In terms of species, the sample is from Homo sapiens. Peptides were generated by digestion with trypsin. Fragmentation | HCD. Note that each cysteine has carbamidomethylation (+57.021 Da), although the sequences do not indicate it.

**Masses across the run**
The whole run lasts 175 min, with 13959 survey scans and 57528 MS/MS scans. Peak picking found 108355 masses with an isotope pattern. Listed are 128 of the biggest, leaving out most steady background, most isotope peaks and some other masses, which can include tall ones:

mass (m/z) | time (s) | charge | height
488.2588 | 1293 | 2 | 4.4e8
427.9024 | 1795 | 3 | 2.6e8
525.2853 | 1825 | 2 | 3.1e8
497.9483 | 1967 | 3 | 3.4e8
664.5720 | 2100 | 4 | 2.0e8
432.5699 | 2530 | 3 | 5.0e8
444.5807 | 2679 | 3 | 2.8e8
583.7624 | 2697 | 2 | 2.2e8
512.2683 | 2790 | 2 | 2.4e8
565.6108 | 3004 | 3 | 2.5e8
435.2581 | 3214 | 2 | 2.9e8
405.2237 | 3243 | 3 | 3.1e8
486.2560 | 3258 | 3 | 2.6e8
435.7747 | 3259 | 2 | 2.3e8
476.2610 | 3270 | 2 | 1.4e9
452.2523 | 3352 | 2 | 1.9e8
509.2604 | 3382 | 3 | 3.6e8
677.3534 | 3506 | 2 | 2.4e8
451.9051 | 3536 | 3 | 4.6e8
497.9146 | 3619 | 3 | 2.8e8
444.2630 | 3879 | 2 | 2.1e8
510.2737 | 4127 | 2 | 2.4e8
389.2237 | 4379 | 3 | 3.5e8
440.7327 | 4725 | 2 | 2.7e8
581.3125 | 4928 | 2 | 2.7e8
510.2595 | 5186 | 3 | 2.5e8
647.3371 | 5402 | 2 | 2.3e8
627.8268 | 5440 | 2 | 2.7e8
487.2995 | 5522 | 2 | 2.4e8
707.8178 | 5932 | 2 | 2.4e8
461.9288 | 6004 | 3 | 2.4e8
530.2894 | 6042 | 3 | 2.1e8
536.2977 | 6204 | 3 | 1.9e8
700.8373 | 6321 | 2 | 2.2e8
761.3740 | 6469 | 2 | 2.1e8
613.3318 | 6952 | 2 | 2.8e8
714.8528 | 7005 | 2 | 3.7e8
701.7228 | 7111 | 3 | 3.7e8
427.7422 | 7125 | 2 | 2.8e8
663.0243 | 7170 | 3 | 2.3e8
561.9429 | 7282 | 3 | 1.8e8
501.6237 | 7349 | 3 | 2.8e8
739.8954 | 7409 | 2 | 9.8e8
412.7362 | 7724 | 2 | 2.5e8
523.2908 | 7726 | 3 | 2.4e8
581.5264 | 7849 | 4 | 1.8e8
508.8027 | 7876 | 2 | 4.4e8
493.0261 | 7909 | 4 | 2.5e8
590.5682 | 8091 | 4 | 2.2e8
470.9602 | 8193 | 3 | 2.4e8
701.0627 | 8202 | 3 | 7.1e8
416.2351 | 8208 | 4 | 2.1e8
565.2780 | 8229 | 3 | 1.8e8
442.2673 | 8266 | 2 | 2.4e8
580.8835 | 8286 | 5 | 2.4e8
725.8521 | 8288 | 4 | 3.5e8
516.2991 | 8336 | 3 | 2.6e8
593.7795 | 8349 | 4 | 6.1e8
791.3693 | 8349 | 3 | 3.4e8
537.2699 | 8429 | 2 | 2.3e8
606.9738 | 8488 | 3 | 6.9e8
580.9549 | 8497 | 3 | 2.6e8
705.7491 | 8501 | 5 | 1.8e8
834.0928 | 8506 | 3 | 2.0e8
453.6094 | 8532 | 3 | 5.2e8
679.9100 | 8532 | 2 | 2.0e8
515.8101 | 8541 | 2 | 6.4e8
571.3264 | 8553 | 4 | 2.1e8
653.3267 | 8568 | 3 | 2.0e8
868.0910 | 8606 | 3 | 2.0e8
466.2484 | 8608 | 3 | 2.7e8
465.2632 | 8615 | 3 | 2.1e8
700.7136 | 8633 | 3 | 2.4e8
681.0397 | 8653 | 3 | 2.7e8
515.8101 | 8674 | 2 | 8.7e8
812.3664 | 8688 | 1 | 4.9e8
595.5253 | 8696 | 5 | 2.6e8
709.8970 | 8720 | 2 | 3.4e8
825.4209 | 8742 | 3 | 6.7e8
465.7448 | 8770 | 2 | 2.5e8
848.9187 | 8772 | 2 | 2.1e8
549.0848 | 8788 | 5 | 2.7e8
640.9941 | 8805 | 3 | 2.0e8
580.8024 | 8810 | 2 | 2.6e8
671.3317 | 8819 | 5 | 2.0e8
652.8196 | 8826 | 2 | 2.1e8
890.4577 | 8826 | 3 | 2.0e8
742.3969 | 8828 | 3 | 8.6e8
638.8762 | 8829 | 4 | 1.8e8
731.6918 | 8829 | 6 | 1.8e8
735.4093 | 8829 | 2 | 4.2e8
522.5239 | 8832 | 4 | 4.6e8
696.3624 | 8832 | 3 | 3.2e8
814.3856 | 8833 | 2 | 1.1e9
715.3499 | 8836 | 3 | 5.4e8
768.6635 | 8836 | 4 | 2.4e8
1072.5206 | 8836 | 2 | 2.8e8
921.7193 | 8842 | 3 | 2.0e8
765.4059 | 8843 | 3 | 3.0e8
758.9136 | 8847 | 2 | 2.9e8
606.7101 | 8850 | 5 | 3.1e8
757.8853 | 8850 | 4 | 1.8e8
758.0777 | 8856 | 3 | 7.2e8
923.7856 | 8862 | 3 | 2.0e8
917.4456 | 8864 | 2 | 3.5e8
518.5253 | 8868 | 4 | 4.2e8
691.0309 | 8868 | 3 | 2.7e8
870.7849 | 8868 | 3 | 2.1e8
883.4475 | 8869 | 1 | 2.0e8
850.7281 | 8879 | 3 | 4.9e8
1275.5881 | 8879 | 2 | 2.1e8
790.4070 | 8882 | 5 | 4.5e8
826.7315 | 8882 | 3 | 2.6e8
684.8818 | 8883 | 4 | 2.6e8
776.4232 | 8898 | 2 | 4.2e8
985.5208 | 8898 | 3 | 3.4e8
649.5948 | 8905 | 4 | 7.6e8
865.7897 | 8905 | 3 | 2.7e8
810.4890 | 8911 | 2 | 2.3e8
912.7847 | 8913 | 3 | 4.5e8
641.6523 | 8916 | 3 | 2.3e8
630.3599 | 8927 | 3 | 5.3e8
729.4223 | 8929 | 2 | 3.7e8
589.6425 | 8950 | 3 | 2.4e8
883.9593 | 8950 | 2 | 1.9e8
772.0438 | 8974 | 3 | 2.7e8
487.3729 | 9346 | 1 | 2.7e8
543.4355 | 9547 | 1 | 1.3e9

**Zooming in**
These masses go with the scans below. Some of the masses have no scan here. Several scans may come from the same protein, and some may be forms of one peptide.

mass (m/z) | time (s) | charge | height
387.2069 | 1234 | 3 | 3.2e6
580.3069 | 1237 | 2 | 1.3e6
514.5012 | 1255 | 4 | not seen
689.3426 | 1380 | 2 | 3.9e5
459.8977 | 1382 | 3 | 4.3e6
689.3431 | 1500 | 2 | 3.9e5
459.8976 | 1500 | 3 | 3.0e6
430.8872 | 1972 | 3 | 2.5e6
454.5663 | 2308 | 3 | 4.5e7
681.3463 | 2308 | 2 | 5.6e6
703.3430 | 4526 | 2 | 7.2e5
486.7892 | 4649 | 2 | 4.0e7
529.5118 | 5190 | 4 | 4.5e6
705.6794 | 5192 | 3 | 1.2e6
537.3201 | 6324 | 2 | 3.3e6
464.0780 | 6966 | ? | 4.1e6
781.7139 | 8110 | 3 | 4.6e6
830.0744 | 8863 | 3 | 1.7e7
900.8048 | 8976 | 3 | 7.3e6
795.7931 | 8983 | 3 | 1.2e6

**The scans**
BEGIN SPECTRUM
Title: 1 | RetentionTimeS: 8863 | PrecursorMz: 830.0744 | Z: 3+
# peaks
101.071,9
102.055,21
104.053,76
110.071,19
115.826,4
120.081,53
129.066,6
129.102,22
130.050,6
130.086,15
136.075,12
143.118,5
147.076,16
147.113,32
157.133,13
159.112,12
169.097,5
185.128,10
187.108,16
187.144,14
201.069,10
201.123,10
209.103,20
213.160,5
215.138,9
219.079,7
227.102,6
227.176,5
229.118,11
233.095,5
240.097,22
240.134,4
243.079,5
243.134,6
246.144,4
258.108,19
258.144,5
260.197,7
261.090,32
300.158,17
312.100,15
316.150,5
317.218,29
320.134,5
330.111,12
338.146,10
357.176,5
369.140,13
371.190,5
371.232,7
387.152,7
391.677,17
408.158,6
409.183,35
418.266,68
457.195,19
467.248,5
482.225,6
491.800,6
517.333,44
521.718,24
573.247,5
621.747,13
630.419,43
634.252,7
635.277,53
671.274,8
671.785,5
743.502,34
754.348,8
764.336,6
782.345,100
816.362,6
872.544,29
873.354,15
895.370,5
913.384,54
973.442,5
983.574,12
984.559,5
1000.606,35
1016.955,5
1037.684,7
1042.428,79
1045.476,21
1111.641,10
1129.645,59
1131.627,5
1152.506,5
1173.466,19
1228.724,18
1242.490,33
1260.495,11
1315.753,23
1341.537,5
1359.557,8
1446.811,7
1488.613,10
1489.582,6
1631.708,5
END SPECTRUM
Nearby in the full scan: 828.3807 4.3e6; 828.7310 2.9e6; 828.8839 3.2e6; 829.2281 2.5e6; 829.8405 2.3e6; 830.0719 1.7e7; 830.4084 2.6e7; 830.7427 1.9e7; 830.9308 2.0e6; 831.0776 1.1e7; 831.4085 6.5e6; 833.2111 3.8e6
Peptide call: HAEAPEFMEMSVEQEILVTGIK
ID confidence: near certain, 99%
From: ATP synthase F(1) complex subunit beta, mitochondrial (ATP5F1B, P06576)
Fragment matches: immonium Q at 101.071; immonium E at 102.055; immonium M at 104.053; immonium H at 110.071; immonium F at 120.081; y1-18 at 129.102; y1-17 at 130.086; y1 at 147.113; y3(2+) at 159.112; AP internal at 169.097; SV internal at 187.108; MS-18 internal at 201.069; y4-17(2+) at 201.123; b2 at 209.103; LV internal at 213.160; EI-28 internal at 215.138; MS internal at 219.079; PE internal at 227.102; IL internal at 227.176; VE internal at 229.118; ME-28 internal at 233.095; EQ-18 internal at 240.097; VTG-18 internal at 240.134; ME-18 internal at 243.079; EI internal at 243.134; EQ internal at 258.108; VTG internal at 258.144; y2 at 260.197; ME internal at 261.090; SVE internal at 316.150; y3 at 317.218; b3-18 at 320.134; b3 at 338.146; VEQ internal at 357.176; EQE-18 internal at 369.140; QEI internal at 371.190; EQE internal at 387.152; b7(2+) at 391.677; EFM internal at 408.158; b4 at 409.183; y4 at 418.266; b8(2+) at 457.195; y9-18(2+) at 491.800; y5 at 517.333; b9(2+) at 521.718; b11-18(2+) at 621.747; y6 at 630.419; PEFME internal at 634.252; b6 at 635.277; y7 at 743.502; a7 at 754.348; b7-18 at 764.336; b7 at 782.345; y8 at 872.544; b15(2+) at 873.354; b8-18 at 895.370; b8 at 913.384; y9-17 at 983.574; y9 at 1000.606; b9 at 1042.428; y10-18 at 1111.641; y10 at 1129.645; b10 at 1173.466; y11 at 1228.724; b11-18 at 1242.490; b11 at 1260.495; y12 at 1315.753; b12 at 1359.557; b13 at 1488.613

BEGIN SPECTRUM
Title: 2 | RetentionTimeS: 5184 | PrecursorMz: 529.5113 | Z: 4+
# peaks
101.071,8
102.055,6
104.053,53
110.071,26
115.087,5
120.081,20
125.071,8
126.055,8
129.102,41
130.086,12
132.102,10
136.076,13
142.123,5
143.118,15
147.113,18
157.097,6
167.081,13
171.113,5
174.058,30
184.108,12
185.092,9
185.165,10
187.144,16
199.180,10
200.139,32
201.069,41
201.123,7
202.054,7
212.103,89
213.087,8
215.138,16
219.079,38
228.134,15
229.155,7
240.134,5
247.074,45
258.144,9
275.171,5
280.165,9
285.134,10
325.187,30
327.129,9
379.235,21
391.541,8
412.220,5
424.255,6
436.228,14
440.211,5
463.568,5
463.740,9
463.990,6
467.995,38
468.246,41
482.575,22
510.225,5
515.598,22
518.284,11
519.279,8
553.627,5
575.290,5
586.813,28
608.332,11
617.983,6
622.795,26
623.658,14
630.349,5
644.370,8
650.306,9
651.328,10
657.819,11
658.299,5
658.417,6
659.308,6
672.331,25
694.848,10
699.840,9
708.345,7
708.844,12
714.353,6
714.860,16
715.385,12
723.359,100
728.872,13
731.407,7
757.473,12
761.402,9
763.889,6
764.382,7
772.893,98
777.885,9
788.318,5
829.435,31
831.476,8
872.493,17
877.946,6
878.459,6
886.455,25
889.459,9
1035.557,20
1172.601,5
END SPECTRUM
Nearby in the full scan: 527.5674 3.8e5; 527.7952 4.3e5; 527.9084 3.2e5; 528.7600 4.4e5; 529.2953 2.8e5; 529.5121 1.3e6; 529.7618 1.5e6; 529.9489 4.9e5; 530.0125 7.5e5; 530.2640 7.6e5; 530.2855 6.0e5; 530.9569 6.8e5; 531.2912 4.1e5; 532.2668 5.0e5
Peptide call: MDPNIVGSEHYDVARGVQK
ID confidence: near certain, 99%
From: ATP synthase F(1) complex subunit beta, mitochondrial (ATP5F1B, P06576)
Fragment matches: immonium Q at 101.071; immonium E at 102.055; immonium M at 104.053; immonium H at 110.071; y1-18 at 129.102; y1-17 at 130.086; immonium Y at 136.076; VA-28 internal at 143.118; y1 at 147.113; VG internal at 157.097; VA internal at 171.113; PN-28 internal at 184.108; DP-28 internal at 185.092; NI-28 internal at 200.139; PN internal at 212.103; DP internal at 213.087; a2 at 219.079; NI internal at 228.134; b2 at 247.074; y2-17 at 258.144; y2 at 275.171; PNI internal at 325.187; DPN internal at 327.129; y7(2+) at 379.235; y10(3+) at 391.541; PNIV internal at 424.255; DPNI internal at 440.211; y12(3+) at 463.568; y17(4+) at 467.995; y17(4+) 13C at 468.246; y13(3+) at 482.575; y14(3+) at 515.598; y9(2+) at 518.284; y10(2+) at 586.813; y17(3+) at 623.658; y11(2+) at 651.328; y12(2+) at 694.848; y13-18(2+) at 714.353; y13(2+) at 723.359; y7 at 757.473; y14-18(2+) at 763.889; y14-17(2+) at 764.382; y14(2+) at 772.893; y15(2+) at 829.435; y8 at 872.493; y16-17(2+) at 877.946; y16(2+) at 886.455; y9 at 1035.557

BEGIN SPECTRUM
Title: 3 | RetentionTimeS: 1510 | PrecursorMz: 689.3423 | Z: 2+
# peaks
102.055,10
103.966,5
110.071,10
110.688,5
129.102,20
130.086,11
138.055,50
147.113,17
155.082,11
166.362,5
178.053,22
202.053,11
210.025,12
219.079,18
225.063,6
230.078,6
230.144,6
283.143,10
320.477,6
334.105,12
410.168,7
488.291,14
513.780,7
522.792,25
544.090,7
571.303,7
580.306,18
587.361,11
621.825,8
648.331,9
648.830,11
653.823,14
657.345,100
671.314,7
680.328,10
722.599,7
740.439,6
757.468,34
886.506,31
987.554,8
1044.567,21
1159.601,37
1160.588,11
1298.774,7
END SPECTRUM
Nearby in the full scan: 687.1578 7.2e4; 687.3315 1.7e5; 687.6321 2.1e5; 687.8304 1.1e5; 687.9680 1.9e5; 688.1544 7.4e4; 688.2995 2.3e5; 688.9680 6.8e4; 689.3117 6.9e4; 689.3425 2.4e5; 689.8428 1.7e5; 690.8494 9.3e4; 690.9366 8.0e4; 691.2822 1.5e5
Peptide call: AM(ox)DGTEGLVRGQK
ID confidence: near certain, 99%
From: ATP synthase F(1) complex subunit beta, mitochondrial (ATP5F1B, P06576)
Fragment matches: immonium E at 102.055; y1-18 at 129.102; y1-17 at 130.086; y1 at 147.113; b2-64 at 155.082; b2 at 219.079; b3 at 334.105; y4 at 488.291; y10-18(2+) at 513.780; y10(2+) at 522.792; y11-18(2+) at 571.303; y11(2+) at 580.306; y5 at 587.361; y12-64(2+) at 621.825; y12(2+) at 653.823; p-64(2+) at 657.345; p-18(2+) at 680.328; y7-17 at 740.439; y7 at 757.468; y8 at 886.506; y9 at 987.554; y10 at 1044.567; y11 at 1159.601

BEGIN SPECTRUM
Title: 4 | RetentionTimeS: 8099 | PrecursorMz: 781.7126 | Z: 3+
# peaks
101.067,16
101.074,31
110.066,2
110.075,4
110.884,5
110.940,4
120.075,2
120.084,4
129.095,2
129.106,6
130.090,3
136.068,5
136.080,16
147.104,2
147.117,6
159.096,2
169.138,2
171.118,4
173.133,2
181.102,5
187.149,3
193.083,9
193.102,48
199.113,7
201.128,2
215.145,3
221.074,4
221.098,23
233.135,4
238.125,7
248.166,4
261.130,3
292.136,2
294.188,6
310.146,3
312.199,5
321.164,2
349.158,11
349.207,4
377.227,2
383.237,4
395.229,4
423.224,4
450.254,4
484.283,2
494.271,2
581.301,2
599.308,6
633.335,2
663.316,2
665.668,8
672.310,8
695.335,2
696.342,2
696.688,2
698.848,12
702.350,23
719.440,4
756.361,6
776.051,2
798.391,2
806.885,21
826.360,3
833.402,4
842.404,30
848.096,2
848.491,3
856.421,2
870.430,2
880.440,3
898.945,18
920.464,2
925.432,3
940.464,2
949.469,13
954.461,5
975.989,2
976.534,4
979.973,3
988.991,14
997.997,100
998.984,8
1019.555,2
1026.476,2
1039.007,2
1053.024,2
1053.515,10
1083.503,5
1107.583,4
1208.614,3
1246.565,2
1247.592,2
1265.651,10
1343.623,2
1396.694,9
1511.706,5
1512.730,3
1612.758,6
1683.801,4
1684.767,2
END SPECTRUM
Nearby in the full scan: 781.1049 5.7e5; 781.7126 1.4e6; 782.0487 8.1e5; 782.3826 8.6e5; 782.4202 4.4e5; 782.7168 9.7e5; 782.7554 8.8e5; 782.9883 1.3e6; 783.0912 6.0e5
Peptide call: GYQPTLATDMGTMQERITTTK
ID confidence: near certain, 99%
From: ATP synthase F(1) complex subunit beta, mitochondrial (ATP5F1B, P06576)
Fragment matches: y3 at 349.207; y4 at 450.254; y18(3+) at 665.668; y12(2+) at 698.848; y6 at 719.440; y13(2+) at 756.361; y14(2+) at 806.885; y15-18(2+) at 833.402; y15(2+) at 842.404; y16(2+) at 898.945; y17-18(2+) at 940.464; y17(2+) at 949.469; y8 at 976.534; y18-18(2+) at 988.991; y18(2+) at 997.997; y19-18(2+) at 1053.024; y19-17(2+) at 1053.515; y9 at 1107.583; y11 at 1265.651; y12 at 1396.694; y13 at 1511.706; y14 at 1612.758; y15 at 1683.801

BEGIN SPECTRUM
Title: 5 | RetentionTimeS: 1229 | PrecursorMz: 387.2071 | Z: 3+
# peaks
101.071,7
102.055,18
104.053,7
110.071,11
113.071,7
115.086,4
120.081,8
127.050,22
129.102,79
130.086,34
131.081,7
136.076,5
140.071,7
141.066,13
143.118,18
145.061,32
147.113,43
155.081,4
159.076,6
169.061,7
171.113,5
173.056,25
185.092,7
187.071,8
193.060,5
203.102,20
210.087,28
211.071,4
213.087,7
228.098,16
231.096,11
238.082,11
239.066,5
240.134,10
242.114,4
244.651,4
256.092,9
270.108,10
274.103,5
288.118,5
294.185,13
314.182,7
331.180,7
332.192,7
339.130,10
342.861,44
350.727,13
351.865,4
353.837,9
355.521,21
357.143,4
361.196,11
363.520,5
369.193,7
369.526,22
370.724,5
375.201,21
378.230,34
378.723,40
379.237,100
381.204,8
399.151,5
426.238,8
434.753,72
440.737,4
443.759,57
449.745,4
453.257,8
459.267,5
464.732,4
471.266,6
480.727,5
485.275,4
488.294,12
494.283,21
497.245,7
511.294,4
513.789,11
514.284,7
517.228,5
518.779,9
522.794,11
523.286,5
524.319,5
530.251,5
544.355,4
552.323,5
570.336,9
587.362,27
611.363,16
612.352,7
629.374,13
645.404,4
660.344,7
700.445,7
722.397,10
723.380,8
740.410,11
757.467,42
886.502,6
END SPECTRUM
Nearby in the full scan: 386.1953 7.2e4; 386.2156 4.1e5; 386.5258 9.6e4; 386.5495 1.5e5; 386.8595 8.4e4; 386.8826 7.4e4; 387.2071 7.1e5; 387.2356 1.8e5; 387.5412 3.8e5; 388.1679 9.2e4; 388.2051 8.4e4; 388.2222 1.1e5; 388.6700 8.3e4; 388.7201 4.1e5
Relative to scan 3, the neutral mass is about 218.07 Da lighter. The peaks in common include scan 3's y1, y4, y5, y7 and y10(2+).
Peptide call: DGTEGLVRGQK
ID confidence: near certain, 99%
From: ATP synthase F(1) complex subunit beta, mitochondrial (ATP5F1B, P06576)
Fragment matches: immonium Q at 101.071; immonium E at 102.055; y1-18 at 129.102; y1-17 at 130.086; GT-28 internal at 131.081; GT-18 internal at 141.066; GL-28 internal at 143.118; a2 at 145.061; y1 at 147.113; GT internal at 159.076; EG-18 internal at 169.061; GL internal at 171.113; b2 at 173.056; EG internal at 187.071; TE-28 internal at 203.102; TE-18 internal at 213.087; TE internal at 231.096; y4(2+) at 244.651; b3-18 at 256.092; GTE-18 internal at 270.108; b3 at 274.103; GTE internal at 288.118; y5(2+) at 294.185; y3-18 at 314.182; y3 at 332.192; y6(2+) at 350.727; y7-17(2+) at 370.724; y7(2+) at 379.237; p-18(3+) at 381.204; y8-18(2+) at 434.753; y8(2+) at 443.759; y4-17 at 471.266; y9-18(2+) at 485.275; y4 at 488.294; y9(2+) at 494.283; y10-18(2+) at 513.789; y10-17(2+) at 514.284; y10(2+) at 522.794; y5-17 at 570.336; y5 at 587.362; y6 at 700.445; y7 at 757.467

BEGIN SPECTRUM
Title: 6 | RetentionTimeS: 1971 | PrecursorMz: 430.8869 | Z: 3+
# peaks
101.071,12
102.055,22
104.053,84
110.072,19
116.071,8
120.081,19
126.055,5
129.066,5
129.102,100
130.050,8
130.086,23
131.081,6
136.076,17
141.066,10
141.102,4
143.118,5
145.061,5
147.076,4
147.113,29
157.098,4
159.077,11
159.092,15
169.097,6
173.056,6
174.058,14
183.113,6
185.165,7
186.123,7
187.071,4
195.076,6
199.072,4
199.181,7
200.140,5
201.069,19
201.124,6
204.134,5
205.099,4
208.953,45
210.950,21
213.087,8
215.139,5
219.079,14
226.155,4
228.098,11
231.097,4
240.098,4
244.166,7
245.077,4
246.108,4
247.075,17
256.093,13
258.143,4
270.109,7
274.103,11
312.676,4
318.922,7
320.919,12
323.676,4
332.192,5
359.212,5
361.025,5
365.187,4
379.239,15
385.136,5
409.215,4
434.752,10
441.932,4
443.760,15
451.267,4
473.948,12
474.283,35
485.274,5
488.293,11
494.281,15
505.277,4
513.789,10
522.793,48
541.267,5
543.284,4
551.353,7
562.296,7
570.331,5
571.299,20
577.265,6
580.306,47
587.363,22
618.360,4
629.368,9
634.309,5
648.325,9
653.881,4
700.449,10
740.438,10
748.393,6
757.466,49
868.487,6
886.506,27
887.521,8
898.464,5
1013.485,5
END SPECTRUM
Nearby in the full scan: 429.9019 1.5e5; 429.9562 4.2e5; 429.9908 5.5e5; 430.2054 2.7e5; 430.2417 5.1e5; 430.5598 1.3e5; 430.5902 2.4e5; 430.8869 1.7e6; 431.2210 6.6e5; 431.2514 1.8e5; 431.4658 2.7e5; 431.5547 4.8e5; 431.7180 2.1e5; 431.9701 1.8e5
Against scan 5, the neutral mass is about 131.04 Da heavier. Shared peaks include that scan's y4, y5, y6, y7, y7(2+), y8(2+), y9(2+) and y10(2+).
Peptide call: MDGTEGLVRGQK
ID confidence: near certain, 99%
From: ATP synthase F(1) complex subunit beta, mitochondrial (ATP5F1B, P06576)
Fragment matches: immonium Q at 101.071; immonium E at 102.055; immonium M at 104.053; y1-18 at 129.102; y1-17 at 130.086; GT-28 internal at 131.081; GT-18 internal at 141.066; DG-28 internal at 145.061; y1 at 147.113; GT internal at 159.077; DG internal at 173.056; EG internal at 187.071; TE-18 internal at 213.087; a2 at 219.079; TE internal at 231.097; b2 at 247.075; DGT-18 internal at 256.093; y2-17 at 258.143; DGT internal at 274.103; y3 at 332.192; y7(2+) at 379.239; y8-18(2+) at 434.752; y8(2+) at 443.760; y9-18(2+) at 485.274; y4 at 488.293; y9(2+) at 494.281; y10-18(2+) at 513.789; y10(2+) at 522.793; y5-17 at 570.331; y11-18(2+) at 571.299; y11(2+) at 580.306; y5 at 587.363; y6 at 700.449; y7-17 at 740.438; y7 at 757.466; y8-18 at 868.487; y8 at 886.506

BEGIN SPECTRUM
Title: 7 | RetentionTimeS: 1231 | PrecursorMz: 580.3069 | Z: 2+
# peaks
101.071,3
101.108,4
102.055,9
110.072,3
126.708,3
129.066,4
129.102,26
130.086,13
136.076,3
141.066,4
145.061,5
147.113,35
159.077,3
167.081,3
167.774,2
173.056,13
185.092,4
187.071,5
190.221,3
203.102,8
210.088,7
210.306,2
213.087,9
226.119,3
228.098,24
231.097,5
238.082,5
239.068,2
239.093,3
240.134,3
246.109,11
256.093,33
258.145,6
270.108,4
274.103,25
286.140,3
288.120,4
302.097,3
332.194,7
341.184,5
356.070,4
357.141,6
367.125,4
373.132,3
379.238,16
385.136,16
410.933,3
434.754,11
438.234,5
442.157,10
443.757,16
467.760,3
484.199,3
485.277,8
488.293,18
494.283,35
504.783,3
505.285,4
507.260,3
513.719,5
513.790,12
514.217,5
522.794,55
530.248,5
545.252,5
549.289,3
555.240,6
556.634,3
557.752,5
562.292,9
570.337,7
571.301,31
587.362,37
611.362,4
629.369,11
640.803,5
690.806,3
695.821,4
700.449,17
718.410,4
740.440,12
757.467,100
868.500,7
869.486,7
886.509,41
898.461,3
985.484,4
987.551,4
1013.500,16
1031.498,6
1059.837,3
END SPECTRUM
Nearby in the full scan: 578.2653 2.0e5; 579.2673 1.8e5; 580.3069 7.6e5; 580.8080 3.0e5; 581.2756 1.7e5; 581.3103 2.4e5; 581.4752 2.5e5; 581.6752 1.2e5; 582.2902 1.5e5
Same neutral mass as scan 5, in a different charge state and at about the same time. Recurring here: scan 5's y4, y5, y6, y7, y7(2+), y8(2+), y9(2+) and y10(2+).
Peptide call: DGTEGLVRGQK
ID confidence: near certain, 99%
From: ATP synthase F(1) complex subunit beta, mitochondrial (ATP5F1B, P06576)
Fragment matches: immonium Q at 101.071; immonium K at 101.108; immonium E at 102.055; y1-18 at 129.102; y1-17 at 130.086; GT-18 internal at 141.066; a2 at 145.061; y1 at 147.113; GT internal at 159.077; b2 at 173.056; EG internal at 187.071; TE-28 internal at 203.102; TE-18 internal at 213.087; TE internal at 231.097; a3 at 246.109; b3-18 at 256.093; y2-17 at 258.145; GTE-18 internal at 270.108; b3 at 274.103; GTE internal at 288.120; y3 at 332.194; y7(2+) at 379.238; b4-18 at 385.136; y8-18(2+) at 434.754; b5-18 at 442.157; y8(2+) at 443.757; y9-18(2+) at 485.277; y4 at 488.293; y9(2+) at 494.283; y10-18(2+) at 513.790; y10(2+) at 522.794; b6-18 at 555.240; y5-17 at 570.337; p-18(2+) at 571.301; y5 at 587.362; y6 at 700.449; y7-17 at 740.440; y7 at 757.467; y8-18 at 868.500; y8-17 at 869.486; y8 at 886.509; y9 at 987.551; b10 at 1013.500

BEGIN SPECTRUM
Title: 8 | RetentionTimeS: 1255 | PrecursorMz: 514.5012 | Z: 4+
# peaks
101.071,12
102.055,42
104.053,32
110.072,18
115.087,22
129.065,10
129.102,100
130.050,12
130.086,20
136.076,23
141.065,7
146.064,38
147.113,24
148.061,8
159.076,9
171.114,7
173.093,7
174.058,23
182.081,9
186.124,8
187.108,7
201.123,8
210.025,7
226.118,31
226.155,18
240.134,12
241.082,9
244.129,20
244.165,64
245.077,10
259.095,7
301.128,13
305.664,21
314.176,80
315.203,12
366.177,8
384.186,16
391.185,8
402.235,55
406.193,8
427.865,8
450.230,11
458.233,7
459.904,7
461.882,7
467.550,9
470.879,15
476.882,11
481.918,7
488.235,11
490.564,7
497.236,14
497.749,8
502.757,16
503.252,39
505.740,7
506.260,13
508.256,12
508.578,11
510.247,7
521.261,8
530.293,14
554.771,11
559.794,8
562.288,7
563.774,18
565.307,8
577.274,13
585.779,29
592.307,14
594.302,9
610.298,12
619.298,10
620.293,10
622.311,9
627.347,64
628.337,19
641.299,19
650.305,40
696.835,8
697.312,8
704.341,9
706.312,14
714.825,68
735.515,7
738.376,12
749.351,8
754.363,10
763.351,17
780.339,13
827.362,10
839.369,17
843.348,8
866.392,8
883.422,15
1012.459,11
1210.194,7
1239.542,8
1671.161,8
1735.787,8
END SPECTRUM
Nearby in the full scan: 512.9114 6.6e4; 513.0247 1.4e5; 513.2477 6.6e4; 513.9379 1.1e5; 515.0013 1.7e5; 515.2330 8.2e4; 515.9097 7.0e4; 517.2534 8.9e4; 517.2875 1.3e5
Peptide call: (ac)-MDKPRKENEEEPQSAPK
ID confidence: near certain, 99%
From: Transcription elongation factor A protein-like 1 (TCEAL1, Q15170)
Fragment matches: immonium Q at 101.071; immonium E at 102.055; immonium M at 104.053; y1-18 at 129.102; y1-17 at 130.086; SA-18 internal at 141.065; a1 at 146.064; y1 at 147.113; SA internal at 159.076; b1 at 174.058; PQ internal at 226.118; y2-18 at 226.155; DK internal at 244.129; y2 at 244.165; y6-17(2+) at 305.664; y6(2+) at 314.176; y3 at 315.203; PQSA internal at 384.186; y4 at 402.235; b11(3+) at 476.882; p-17(4+) at 510.247; b8(2+) at 521.261; y5 at 530.293; b9-17(2+) at 577.274; b9(2+) at 585.779; y6 at 627.347; b10-18(2+) at 641.299; b10(2+) at 650.305; b11-17(2+) at 706.312; b11(2+) at 714.825; y7-18 at 738.376; b12(2+) at 763.351; y11-18 at 1239.542

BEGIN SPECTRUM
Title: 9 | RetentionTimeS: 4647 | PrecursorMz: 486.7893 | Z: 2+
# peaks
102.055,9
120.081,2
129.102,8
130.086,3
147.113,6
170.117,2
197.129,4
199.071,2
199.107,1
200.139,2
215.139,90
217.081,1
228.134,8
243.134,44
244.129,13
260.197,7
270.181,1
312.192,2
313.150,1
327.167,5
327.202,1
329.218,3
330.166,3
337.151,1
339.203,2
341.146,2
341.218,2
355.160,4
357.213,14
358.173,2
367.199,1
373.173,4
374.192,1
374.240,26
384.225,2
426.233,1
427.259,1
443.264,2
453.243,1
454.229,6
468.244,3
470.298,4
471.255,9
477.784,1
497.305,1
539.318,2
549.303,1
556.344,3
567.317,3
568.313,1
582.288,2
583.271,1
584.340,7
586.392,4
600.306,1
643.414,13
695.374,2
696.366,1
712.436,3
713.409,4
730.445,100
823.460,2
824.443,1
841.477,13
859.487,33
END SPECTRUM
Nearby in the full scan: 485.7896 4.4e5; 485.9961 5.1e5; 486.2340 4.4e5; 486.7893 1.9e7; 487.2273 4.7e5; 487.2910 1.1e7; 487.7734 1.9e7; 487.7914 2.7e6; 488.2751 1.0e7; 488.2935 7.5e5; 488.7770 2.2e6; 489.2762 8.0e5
Peptide call: IESGVINLK
ID confidence: near certain, 99%
From: ATP synthase F(1) complex subunit beta, mitochondrial (ATP5F1B, P06576)
Fragment matches: immonium E at 102.055; y1-18 at 129.102; y1-17 at 130.086; y1 at 147.113; ES-18 internal at 199.071; IN-28 internal at 200.139; a2 at 215.139; ES internal at 217.081; IN internal at 228.134; b2 at 243.134; SGV internal at 244.129; y2 at 260.197; GVI internal at 270.181; VIN internal at 327.202; b3 at 330.166; INL internal at 341.218; y3-17 at 357.213; ESGV internal at 373.173; y3 at 374.240; GVIN internal at 384.225; b5-18 at 468.244; y4-17 at 470.298; p-18(2+) at 477.784; y5 at 586.392; y6 at 643.414; b7-18 at 695.374; y7-18 at 712.436; y7 at 730.445; y8-18 at 841.477; y8 at 859.487

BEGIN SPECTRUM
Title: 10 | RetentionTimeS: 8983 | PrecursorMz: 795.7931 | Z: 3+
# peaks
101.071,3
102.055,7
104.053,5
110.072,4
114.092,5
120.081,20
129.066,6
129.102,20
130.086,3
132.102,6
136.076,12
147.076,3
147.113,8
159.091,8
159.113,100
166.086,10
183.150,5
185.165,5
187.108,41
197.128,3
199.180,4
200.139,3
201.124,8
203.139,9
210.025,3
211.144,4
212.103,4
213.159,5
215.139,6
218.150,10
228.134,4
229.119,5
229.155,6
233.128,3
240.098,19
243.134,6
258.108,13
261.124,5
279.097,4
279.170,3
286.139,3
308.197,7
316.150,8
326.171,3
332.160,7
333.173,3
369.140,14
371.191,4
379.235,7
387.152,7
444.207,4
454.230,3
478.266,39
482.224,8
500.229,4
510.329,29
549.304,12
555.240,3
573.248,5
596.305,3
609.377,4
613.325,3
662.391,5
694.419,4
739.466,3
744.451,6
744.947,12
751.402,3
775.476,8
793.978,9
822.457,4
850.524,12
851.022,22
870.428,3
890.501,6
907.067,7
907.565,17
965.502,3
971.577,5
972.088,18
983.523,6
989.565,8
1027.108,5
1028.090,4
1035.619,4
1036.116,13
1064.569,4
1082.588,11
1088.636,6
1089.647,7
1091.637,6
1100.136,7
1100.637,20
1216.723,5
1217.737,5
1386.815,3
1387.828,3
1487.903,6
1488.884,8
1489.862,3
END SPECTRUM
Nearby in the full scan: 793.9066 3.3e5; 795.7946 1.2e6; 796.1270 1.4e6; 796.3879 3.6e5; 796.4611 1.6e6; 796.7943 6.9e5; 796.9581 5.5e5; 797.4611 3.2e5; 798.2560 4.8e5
Peptide call: SVEQEILVTGIKVVDLLAPYAK
ID confidence: near certain, 99%
From: ATP synthase F(1) complex subunit beta, mitochondrial (ATP5F1B, P06576)
Fragment matches: immonium Q at 101.071; immonium E at 102.055; y1-18 at 129.102; y1-17 at 130.086; immonium Y at 136.076; y1 at 147.113; a2 at 159.113; LV-28 internal at 185.165; b2 at 187.108; y2-18 at 200.139; y2-17 at 201.124; LV internal at 213.159; EI-28 internal at 215.139; y2 at 218.150; VE internal at 229.119; PY-28 internal at 233.128; EQ-18 internal at 240.098; EI internal at 243.134; EQ internal at 258.108; PY internal at 261.124; b3 at 316.150; APY internal at 332.160; EQE-18 internal at 369.140; QEI internal at 371.191; EQE internal at 387.152; b4 at 444.207; y4 at 478.266; y5 at 549.304; b5-18 at 555.240; b5 at 573.248; y6 at 662.391; y14(2+) at 744.451; y7 at 775.476; y15(2+) at 793.978; y16(2+) at 850.524; y16(2+) 13C at 851.022; y8 at 890.501; y17(2+) at 907.067; y18(2+) at 971.577; y9 at 989.565; y19-17(2+) at 1027.108; y19(2+) at 1035.619; y10 at 1088.636; y10 13C at 1089.647; y20-17(2+) at 1091.637; y20(2+) at 1100.136; y11 at 1216.723; y13 at 1386.815; y13 13C at 1387.828; y14 at 1487.903

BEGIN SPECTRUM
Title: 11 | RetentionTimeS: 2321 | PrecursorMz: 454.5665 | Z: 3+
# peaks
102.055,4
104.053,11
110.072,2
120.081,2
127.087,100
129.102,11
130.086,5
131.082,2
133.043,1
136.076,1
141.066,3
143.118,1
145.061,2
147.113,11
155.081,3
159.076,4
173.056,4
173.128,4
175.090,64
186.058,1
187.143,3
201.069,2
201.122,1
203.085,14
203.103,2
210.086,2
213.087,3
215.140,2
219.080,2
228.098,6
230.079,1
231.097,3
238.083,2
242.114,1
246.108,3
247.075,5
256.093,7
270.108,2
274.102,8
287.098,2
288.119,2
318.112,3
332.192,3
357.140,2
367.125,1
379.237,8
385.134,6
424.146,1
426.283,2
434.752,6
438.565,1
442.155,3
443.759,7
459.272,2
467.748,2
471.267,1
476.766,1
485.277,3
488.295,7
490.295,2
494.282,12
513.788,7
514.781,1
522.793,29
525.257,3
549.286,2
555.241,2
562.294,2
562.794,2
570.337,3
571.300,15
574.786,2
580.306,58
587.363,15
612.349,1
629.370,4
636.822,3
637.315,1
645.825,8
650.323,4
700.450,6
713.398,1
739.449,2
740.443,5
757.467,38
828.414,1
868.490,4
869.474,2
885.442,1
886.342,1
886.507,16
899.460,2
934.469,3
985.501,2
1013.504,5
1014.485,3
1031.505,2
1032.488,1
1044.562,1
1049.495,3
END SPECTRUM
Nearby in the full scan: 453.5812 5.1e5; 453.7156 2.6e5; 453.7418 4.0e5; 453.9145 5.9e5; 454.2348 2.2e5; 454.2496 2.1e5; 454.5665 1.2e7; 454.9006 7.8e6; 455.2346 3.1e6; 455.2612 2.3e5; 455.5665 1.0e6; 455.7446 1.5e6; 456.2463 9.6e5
Compared with scan 3, the neutral mass is about 15.99 Da lighter. Shared peaks include that scan's y1, y4, y5, y7, y8, y10(2+) and y11(2+). Shifted by that mass, divided by the ion's charge: that scan's b2 to 203.085, b3 to 318.112, y12(2+) to 645.825.
Peptide call: AMDGTEGLVRGQK
ID confidence: near certain, 99%
From: ATP synthase F(1) complex subunit beta, mitochondrial (ATP5F1B, P06576)
Fragment matches: immonium E at 102.055; immonium M at 104.053; y1-18 at 129.102; y1-17 at 130.086; GT-28 internal at 131.082; GT-18 internal at 141.066; DG-28 internal at 145.061; y1 at 147.113; GT internal at 159.076; DG internal at 173.056; a2 at 175.090; b2 at 203.085; TE-28 internal at 203.103; TE-18 internal at 213.087; MD-28 internal at 219.080; TE internal at 231.097; MD internal at 247.075; DGT-18 internal at 256.093; GTE-18 internal at 270.108; DGT internal at 274.102; GTE internal at 288.119; b3 at 318.112; y3 at 332.192; y7(2+) at 379.237; GLVR internal at 426.283; y8-18(2+) at 434.752; y8(2+) at 443.759; y4-17 at 471.267; y9-18(2+) at 485.277; y4 at 488.295; y9(2+) at 494.282; y10-18(2+) at 513.788; y10(2+) at 522.793; y5-17 at 570.337; y11-18(2+) at 571.300; y11(2+) at 580.306; y5 at 587.363; y12-18(2+) at 636.822; y12-17(2+) at 637.315; y12(2+) at 645.825; y6 at 700.450; y7-17 at 740.443; y7 at 757.467; y8-18 at 868.490; y8-17 at 869.474; y8 at 886.507

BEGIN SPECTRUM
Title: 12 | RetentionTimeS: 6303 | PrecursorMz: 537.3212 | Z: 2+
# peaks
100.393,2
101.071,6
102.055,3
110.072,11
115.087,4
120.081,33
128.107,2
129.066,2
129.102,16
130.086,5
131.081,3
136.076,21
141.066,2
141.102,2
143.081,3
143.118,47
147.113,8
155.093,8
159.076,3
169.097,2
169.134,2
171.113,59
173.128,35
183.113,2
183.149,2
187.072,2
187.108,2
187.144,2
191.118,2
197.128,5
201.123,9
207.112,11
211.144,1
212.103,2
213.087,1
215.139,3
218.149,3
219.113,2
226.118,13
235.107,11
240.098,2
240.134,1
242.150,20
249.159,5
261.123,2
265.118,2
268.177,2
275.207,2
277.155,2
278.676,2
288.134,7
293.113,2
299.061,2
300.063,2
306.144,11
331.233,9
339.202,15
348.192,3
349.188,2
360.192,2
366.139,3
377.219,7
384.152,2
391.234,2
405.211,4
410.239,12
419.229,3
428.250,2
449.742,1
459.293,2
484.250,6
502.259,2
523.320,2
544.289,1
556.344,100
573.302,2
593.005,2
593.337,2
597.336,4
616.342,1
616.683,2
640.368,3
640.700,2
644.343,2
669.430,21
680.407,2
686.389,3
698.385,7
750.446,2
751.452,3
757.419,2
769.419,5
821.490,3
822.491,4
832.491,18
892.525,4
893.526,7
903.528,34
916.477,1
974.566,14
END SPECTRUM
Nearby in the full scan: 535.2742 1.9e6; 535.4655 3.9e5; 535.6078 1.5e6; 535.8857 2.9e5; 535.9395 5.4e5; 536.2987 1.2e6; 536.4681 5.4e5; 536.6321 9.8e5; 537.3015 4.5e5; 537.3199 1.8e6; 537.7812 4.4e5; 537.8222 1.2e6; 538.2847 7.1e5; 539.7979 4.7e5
Peptide call: VAAYIPQLAK
ID confidence: near certain, 99%
From: Glutaminase liver isoform, mitochondrial (GLS2, Q9UI32)
Fragment matches: immonium Q at 101.071; AA-28 internal at 115.087; y1-18 at 129.102; y1-17 at 130.086; immonium Y at 136.076; AA internal at 143.081; a2 at 143.118; y1 at 147.113; b2 at 171.113; IP-28 internal at 183.149; y2-17 at 201.123; AY-28 internal at 207.112; IP internal at 211.144; y2 at 218.149; PQ internal at 226.118; AY internal at 235.107; b3 at 242.150; YI-28 internal at 249.159; YI internal at 277.155; y5(2+) at 278.676; AAY internal at 306.144; y3 at 331.233; IPQ internal at 339.202; AYI internal at 348.192; a4 at 377.219; b4 at 405.211; PQLA internal at 410.239; AAYI internal at 419.229; y4 at 459.293; y5 at 556.344; b6-18 at 597.336; y6 at 669.430; y7 at 832.491; y8 at 903.528; y9 at 974.566

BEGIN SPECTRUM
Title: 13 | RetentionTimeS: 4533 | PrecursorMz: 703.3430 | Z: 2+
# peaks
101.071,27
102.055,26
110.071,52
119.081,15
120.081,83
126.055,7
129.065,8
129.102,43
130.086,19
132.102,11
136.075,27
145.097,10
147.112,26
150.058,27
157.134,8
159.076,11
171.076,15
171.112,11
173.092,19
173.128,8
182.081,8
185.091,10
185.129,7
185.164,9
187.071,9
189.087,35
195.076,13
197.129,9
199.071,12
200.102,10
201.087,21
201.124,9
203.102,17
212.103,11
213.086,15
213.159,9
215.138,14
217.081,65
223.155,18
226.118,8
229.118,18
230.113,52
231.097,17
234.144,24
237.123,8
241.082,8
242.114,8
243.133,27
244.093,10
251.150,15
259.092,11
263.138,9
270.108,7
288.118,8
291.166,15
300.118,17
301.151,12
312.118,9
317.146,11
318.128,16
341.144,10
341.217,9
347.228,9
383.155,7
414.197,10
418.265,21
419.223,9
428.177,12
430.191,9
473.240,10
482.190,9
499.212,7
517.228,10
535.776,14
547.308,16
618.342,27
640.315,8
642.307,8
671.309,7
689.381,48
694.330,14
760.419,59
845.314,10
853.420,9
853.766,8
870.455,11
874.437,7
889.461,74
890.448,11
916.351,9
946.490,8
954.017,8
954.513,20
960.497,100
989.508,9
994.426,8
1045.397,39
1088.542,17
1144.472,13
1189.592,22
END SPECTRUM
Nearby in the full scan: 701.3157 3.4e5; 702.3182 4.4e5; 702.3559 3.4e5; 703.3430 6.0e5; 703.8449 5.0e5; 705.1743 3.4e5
Peptide call: SETQAEAAAEALSK
ID confidence: near certain, 99%
From: Glutaminase liver isoform, mitochondrial (GLS2, Q9UI32)
Fragment matches: immonium Q at 101.071; immonium E at 102.055; y1-18 at 129.102; y1-17 at 130.086; y1 at 147.112; a2 at 189.087; b2-18 at 199.071; b2 at 217.081; y2 at 234.144; b3-18 at 300.118; TQA internal at 301.151; b3 at 318.128; y3 at 347.228; y4 at 418.265; b4-18 at 428.177; ETQA internal at 430.191; b5-18 at 499.212; b5 at 517.228; y11-18(2+) at 535.776; y5 at 547.308; y6 at 618.342; y7 at 689.381; p-18(2+) at 694.330; y8 at 760.419; y9 at 889.461; y10 at 960.497; y12 at 1189.592

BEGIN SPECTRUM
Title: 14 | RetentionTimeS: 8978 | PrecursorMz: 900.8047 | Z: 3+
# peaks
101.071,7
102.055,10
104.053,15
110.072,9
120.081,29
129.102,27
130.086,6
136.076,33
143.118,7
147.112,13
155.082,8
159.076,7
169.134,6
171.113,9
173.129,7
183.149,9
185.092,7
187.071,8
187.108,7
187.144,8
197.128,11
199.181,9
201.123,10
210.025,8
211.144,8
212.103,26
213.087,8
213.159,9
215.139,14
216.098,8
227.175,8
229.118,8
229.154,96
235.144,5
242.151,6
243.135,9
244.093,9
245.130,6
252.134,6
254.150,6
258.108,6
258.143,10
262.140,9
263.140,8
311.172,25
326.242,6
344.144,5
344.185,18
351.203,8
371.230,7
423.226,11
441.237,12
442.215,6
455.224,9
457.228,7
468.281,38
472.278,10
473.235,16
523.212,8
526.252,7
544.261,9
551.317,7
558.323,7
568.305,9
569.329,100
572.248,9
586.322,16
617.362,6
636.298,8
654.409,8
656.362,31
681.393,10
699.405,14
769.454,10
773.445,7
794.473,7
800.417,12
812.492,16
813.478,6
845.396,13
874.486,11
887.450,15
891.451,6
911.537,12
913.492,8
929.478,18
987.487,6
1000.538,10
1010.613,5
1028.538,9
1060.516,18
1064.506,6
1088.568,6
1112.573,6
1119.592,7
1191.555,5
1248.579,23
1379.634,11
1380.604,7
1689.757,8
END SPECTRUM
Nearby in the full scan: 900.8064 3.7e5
Peptide call: SAVSGAILLVVPNVMGMMCLSPPLDK picked at isotope +1
ID confidence: near certain, 99%
From: Glutaminase liver isoform, mitochondrial (GLS2, Q9UI32)
Fragment matches: immonium M at 104.053; y1-18 at 129.102; y1-17 at 130.086; y1 at 147.112; b2 at 159.076; SGA internal at 216.098; GAI internal at 242.151; b3 at 258.143; y2 at 262.140; VPN internal at 311.172; LLV internal at 326.242; PPLD internal at 423.226; PNVM internal at 442.215; b6-18 at 455.224; y4 at 472.278; b6 at 473.235; y5-18 at 551.317; a7 at 558.323; b7-18 at 568.305; y5 at 569.329; b7 at 586.322; y6 at 656.362; b8-18 at 681.393; b8 at 699.405; y7 at 769.454; b9-18 at 794.473; b9 at 812.492; y15(2+) at 845.396; y8 at 929.478; b11 at 1010.613; y9 at 1060.516; y10 at 1191.555; y11 at 1248.579; y12 at 1379.634

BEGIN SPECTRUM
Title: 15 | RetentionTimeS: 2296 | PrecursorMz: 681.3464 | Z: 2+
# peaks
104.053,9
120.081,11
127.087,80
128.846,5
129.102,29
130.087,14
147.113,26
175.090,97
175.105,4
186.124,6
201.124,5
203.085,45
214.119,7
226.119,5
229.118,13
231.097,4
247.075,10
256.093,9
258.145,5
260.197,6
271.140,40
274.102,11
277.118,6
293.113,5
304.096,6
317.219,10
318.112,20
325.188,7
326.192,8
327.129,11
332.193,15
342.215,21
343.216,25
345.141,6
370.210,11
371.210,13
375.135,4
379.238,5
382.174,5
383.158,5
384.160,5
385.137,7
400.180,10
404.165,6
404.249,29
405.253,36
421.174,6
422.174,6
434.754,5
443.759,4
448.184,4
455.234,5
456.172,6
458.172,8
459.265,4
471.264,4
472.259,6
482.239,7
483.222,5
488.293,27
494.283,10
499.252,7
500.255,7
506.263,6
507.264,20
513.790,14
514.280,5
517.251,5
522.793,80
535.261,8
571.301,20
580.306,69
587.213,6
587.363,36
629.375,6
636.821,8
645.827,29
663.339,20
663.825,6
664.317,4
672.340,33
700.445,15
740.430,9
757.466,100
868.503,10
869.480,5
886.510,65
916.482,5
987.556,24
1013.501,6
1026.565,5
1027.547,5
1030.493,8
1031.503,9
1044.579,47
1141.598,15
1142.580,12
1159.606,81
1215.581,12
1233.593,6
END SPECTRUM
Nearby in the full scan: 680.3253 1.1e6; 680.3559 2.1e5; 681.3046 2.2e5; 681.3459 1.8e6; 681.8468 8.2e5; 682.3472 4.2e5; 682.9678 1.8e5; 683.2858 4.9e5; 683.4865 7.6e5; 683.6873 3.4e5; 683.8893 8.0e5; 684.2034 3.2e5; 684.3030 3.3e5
The same neutral mass as scan 11, in a different charge state and at about the same time. The peaks in common include that scan's y7, y7(2+), y8, y8(2+), y9(2+), y10(2+), y11(2+) and y12(2+).
Peptide call: AMDGTEGLVRGQK
ID confidence: near certain, 99%
From: ATP synthase F(1) complex subunit beta, mitochondrial (ATP5F1B, P06576)
Fragment matches: immonium M at 104.053; y1-18 at 129.102; y1-17 at 130.087; y1 at 147.113; a2 at 175.090; b2 at 203.085; TE internal at 231.097; MD internal at 247.075; DGT-18 internal at 256.093; y2-17 at 258.145; DGT internal at 274.102; MDG internal at 304.096; b3 at 318.112; y3 at 332.193; y6-17(2+) at 342.215; GTEG internal at 345.141; b4 at 375.135; y7(2+) at 379.238; y8-18(2+) at 434.754; y8(2+) at 443.759; b5-18 at 458.172; y4-17 at 471.264; y4 at 488.293; y9(2+) at 494.283; y10-18(2+) at 513.790; y10-17(2+) at 514.280; y10(2+) at 522.793; b11-18(2+) at 535.261; y11-18(2+) at 571.301; y11(2+) at 580.306; b6-18 at 587.213; y5 at 587.363; y12-18(2+) at 636.821; y12(2+) at 645.827; p-18(2+) at 672.340; y6 at 700.445; y7 at 757.466; y8-18 at 868.503; y8-17 at 869.480; y8 at 886.510; y9 at 987.556; y10-18 at 1026.565; y10-17 at 1027.547; b10 at 1030.493; b10 13C at 1031.503; y10 at 1044.579; y11-18 at 1141.598; y11-17 at 1142.580; y11 at 1159.606; b12 at 1215.581

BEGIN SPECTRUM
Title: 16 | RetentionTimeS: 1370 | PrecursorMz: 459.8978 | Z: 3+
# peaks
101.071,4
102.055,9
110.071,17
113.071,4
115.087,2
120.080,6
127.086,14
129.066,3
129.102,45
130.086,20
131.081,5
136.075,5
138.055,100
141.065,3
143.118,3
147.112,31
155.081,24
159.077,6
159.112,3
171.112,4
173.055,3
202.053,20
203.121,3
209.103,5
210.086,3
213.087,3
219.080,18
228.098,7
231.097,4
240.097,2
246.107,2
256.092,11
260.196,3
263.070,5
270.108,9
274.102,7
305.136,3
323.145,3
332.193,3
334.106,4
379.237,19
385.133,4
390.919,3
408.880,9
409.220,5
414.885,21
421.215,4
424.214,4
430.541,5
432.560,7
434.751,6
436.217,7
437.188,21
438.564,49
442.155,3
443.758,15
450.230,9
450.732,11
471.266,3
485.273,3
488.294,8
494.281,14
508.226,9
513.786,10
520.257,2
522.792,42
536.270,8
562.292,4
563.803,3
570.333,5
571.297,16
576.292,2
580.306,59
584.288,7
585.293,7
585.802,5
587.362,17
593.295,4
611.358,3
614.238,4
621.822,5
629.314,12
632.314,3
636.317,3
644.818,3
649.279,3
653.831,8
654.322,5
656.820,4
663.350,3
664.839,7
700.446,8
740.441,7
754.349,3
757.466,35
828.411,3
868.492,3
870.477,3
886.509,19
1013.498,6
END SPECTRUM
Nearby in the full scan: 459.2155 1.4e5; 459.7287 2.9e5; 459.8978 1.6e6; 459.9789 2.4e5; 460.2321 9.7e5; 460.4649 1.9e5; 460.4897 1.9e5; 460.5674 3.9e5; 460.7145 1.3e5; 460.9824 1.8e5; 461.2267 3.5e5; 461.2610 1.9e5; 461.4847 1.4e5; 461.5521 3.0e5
Same neutral mass as scan 3, in a different charge state, but 2 min earlier. Recurring here: that scan's b3, y1, y4, y5, y7, y8, y10(2+) and y11(2+).
Peptide call: AM(ox)DGTEGLVRGQK
ID confidence: near certain, 99%
From: ATP synthase F(1) complex subunit beta, mitochondrial (ATP5F1B, P06576)
Fragment matches: immonium Q at 101.071; immonium E at 102.055; y1-18 at 129.102; y1-17 at 130.086; y1 at 147.112; b2-64 at 155.081; b2 at 219.080; DGT-18 internal at 256.092; b3-64 at 270.108; DGT internal at 274.102; y3 at 332.193; b3 at 334.106; y7(2+) at 379.237; y8-18(2+) at 434.751; y12(3+) at 436.217; p-64(3+) at 438.564; y8(2+) at 443.758; y4-17 at 471.266; y9-18(2+) at 485.273; y4 at 488.294; y9(2+) at 494.281; y10-18(2+) at 513.786; y10(2+) at 522.792; y5-17 at 570.333; y11-18(2+) at 571.297; y11(2+) at 580.306; y5 at 587.362; b7-64 at 614.238; y12-18(2+) at 644.818; y6 at 700.446; y7-17 at 740.441; y7 at 757.466; y8-18 at 868.492; y8 at 886.509

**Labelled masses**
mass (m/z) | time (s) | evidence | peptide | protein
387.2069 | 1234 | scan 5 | DGTEGLVRGQK | ATP5F1B
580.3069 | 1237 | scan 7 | DGTEGLVRGQK | ATP5F1B
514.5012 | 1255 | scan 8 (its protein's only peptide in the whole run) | (ac)-MDKPRKENEEEPQSAPK | TCEAL1 (rests on one peptide)
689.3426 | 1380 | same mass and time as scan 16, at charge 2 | AM(ox)DGTEGLVRGQK | ATP5F1B
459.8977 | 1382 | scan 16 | AM(ox)DGTEGLVRGQK | ATP5F1B
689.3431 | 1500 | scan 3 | AM(ox)DGTEGLVRGQK | ATP5F1B
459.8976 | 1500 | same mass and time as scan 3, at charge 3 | AM(ox)DGTEGLVRGQK | ATP5F1B
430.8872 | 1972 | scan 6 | MDGTEGLVRGQK | ATP5F1B
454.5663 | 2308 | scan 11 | AMDGTEGLVRGQK | ATP5F1B
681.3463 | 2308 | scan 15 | AMDGTEGLVRGQK | ATP5F1B
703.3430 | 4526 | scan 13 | SETQAEAAAEALSK | GLS2
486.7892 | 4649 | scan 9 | IESGVINLK | ATP5F1B
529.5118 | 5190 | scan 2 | MDPNIVGSEHYDVARGVQK | ATP5F1B
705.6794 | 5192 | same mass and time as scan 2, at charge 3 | MDPNIVGSEHYDVARGVQK | ATP5F1B
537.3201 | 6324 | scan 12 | VAAYIPQLAK | GLS2
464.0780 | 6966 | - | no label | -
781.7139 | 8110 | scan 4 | GYQPTLATDMGTMQERITTTK | ATP5F1B
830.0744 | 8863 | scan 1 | HAEAPEFMEMSVEQEILVTGIK | ATP5F1B
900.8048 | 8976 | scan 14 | SAVSGAILLVVPNVMGMMCLSPPLDK picked at isotope +1 | GLS2
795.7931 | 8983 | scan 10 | SVEQEILVTGIKVVDLLAPYAK | ATP5F1B

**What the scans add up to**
- Scans 1, 2, 3, 4, 5, 6, 7, 9, 10, 11, 15 and 16: 8 peptides of ATP synthase F(1) complex subunit beta, mitochondrial (ATP5F1B, P06576). These scans cover residues 112-124, 167-198, 251-259, 330-350 and 408-426 of its 529 residues.
- Scans 12, 13 and 14: 3 peptides of Glutaminase liver isoform, mitochondrial (GLS2, Q9UI32). These scans cover residues 179-188, 415-440 and 582-595 of its 602 residues.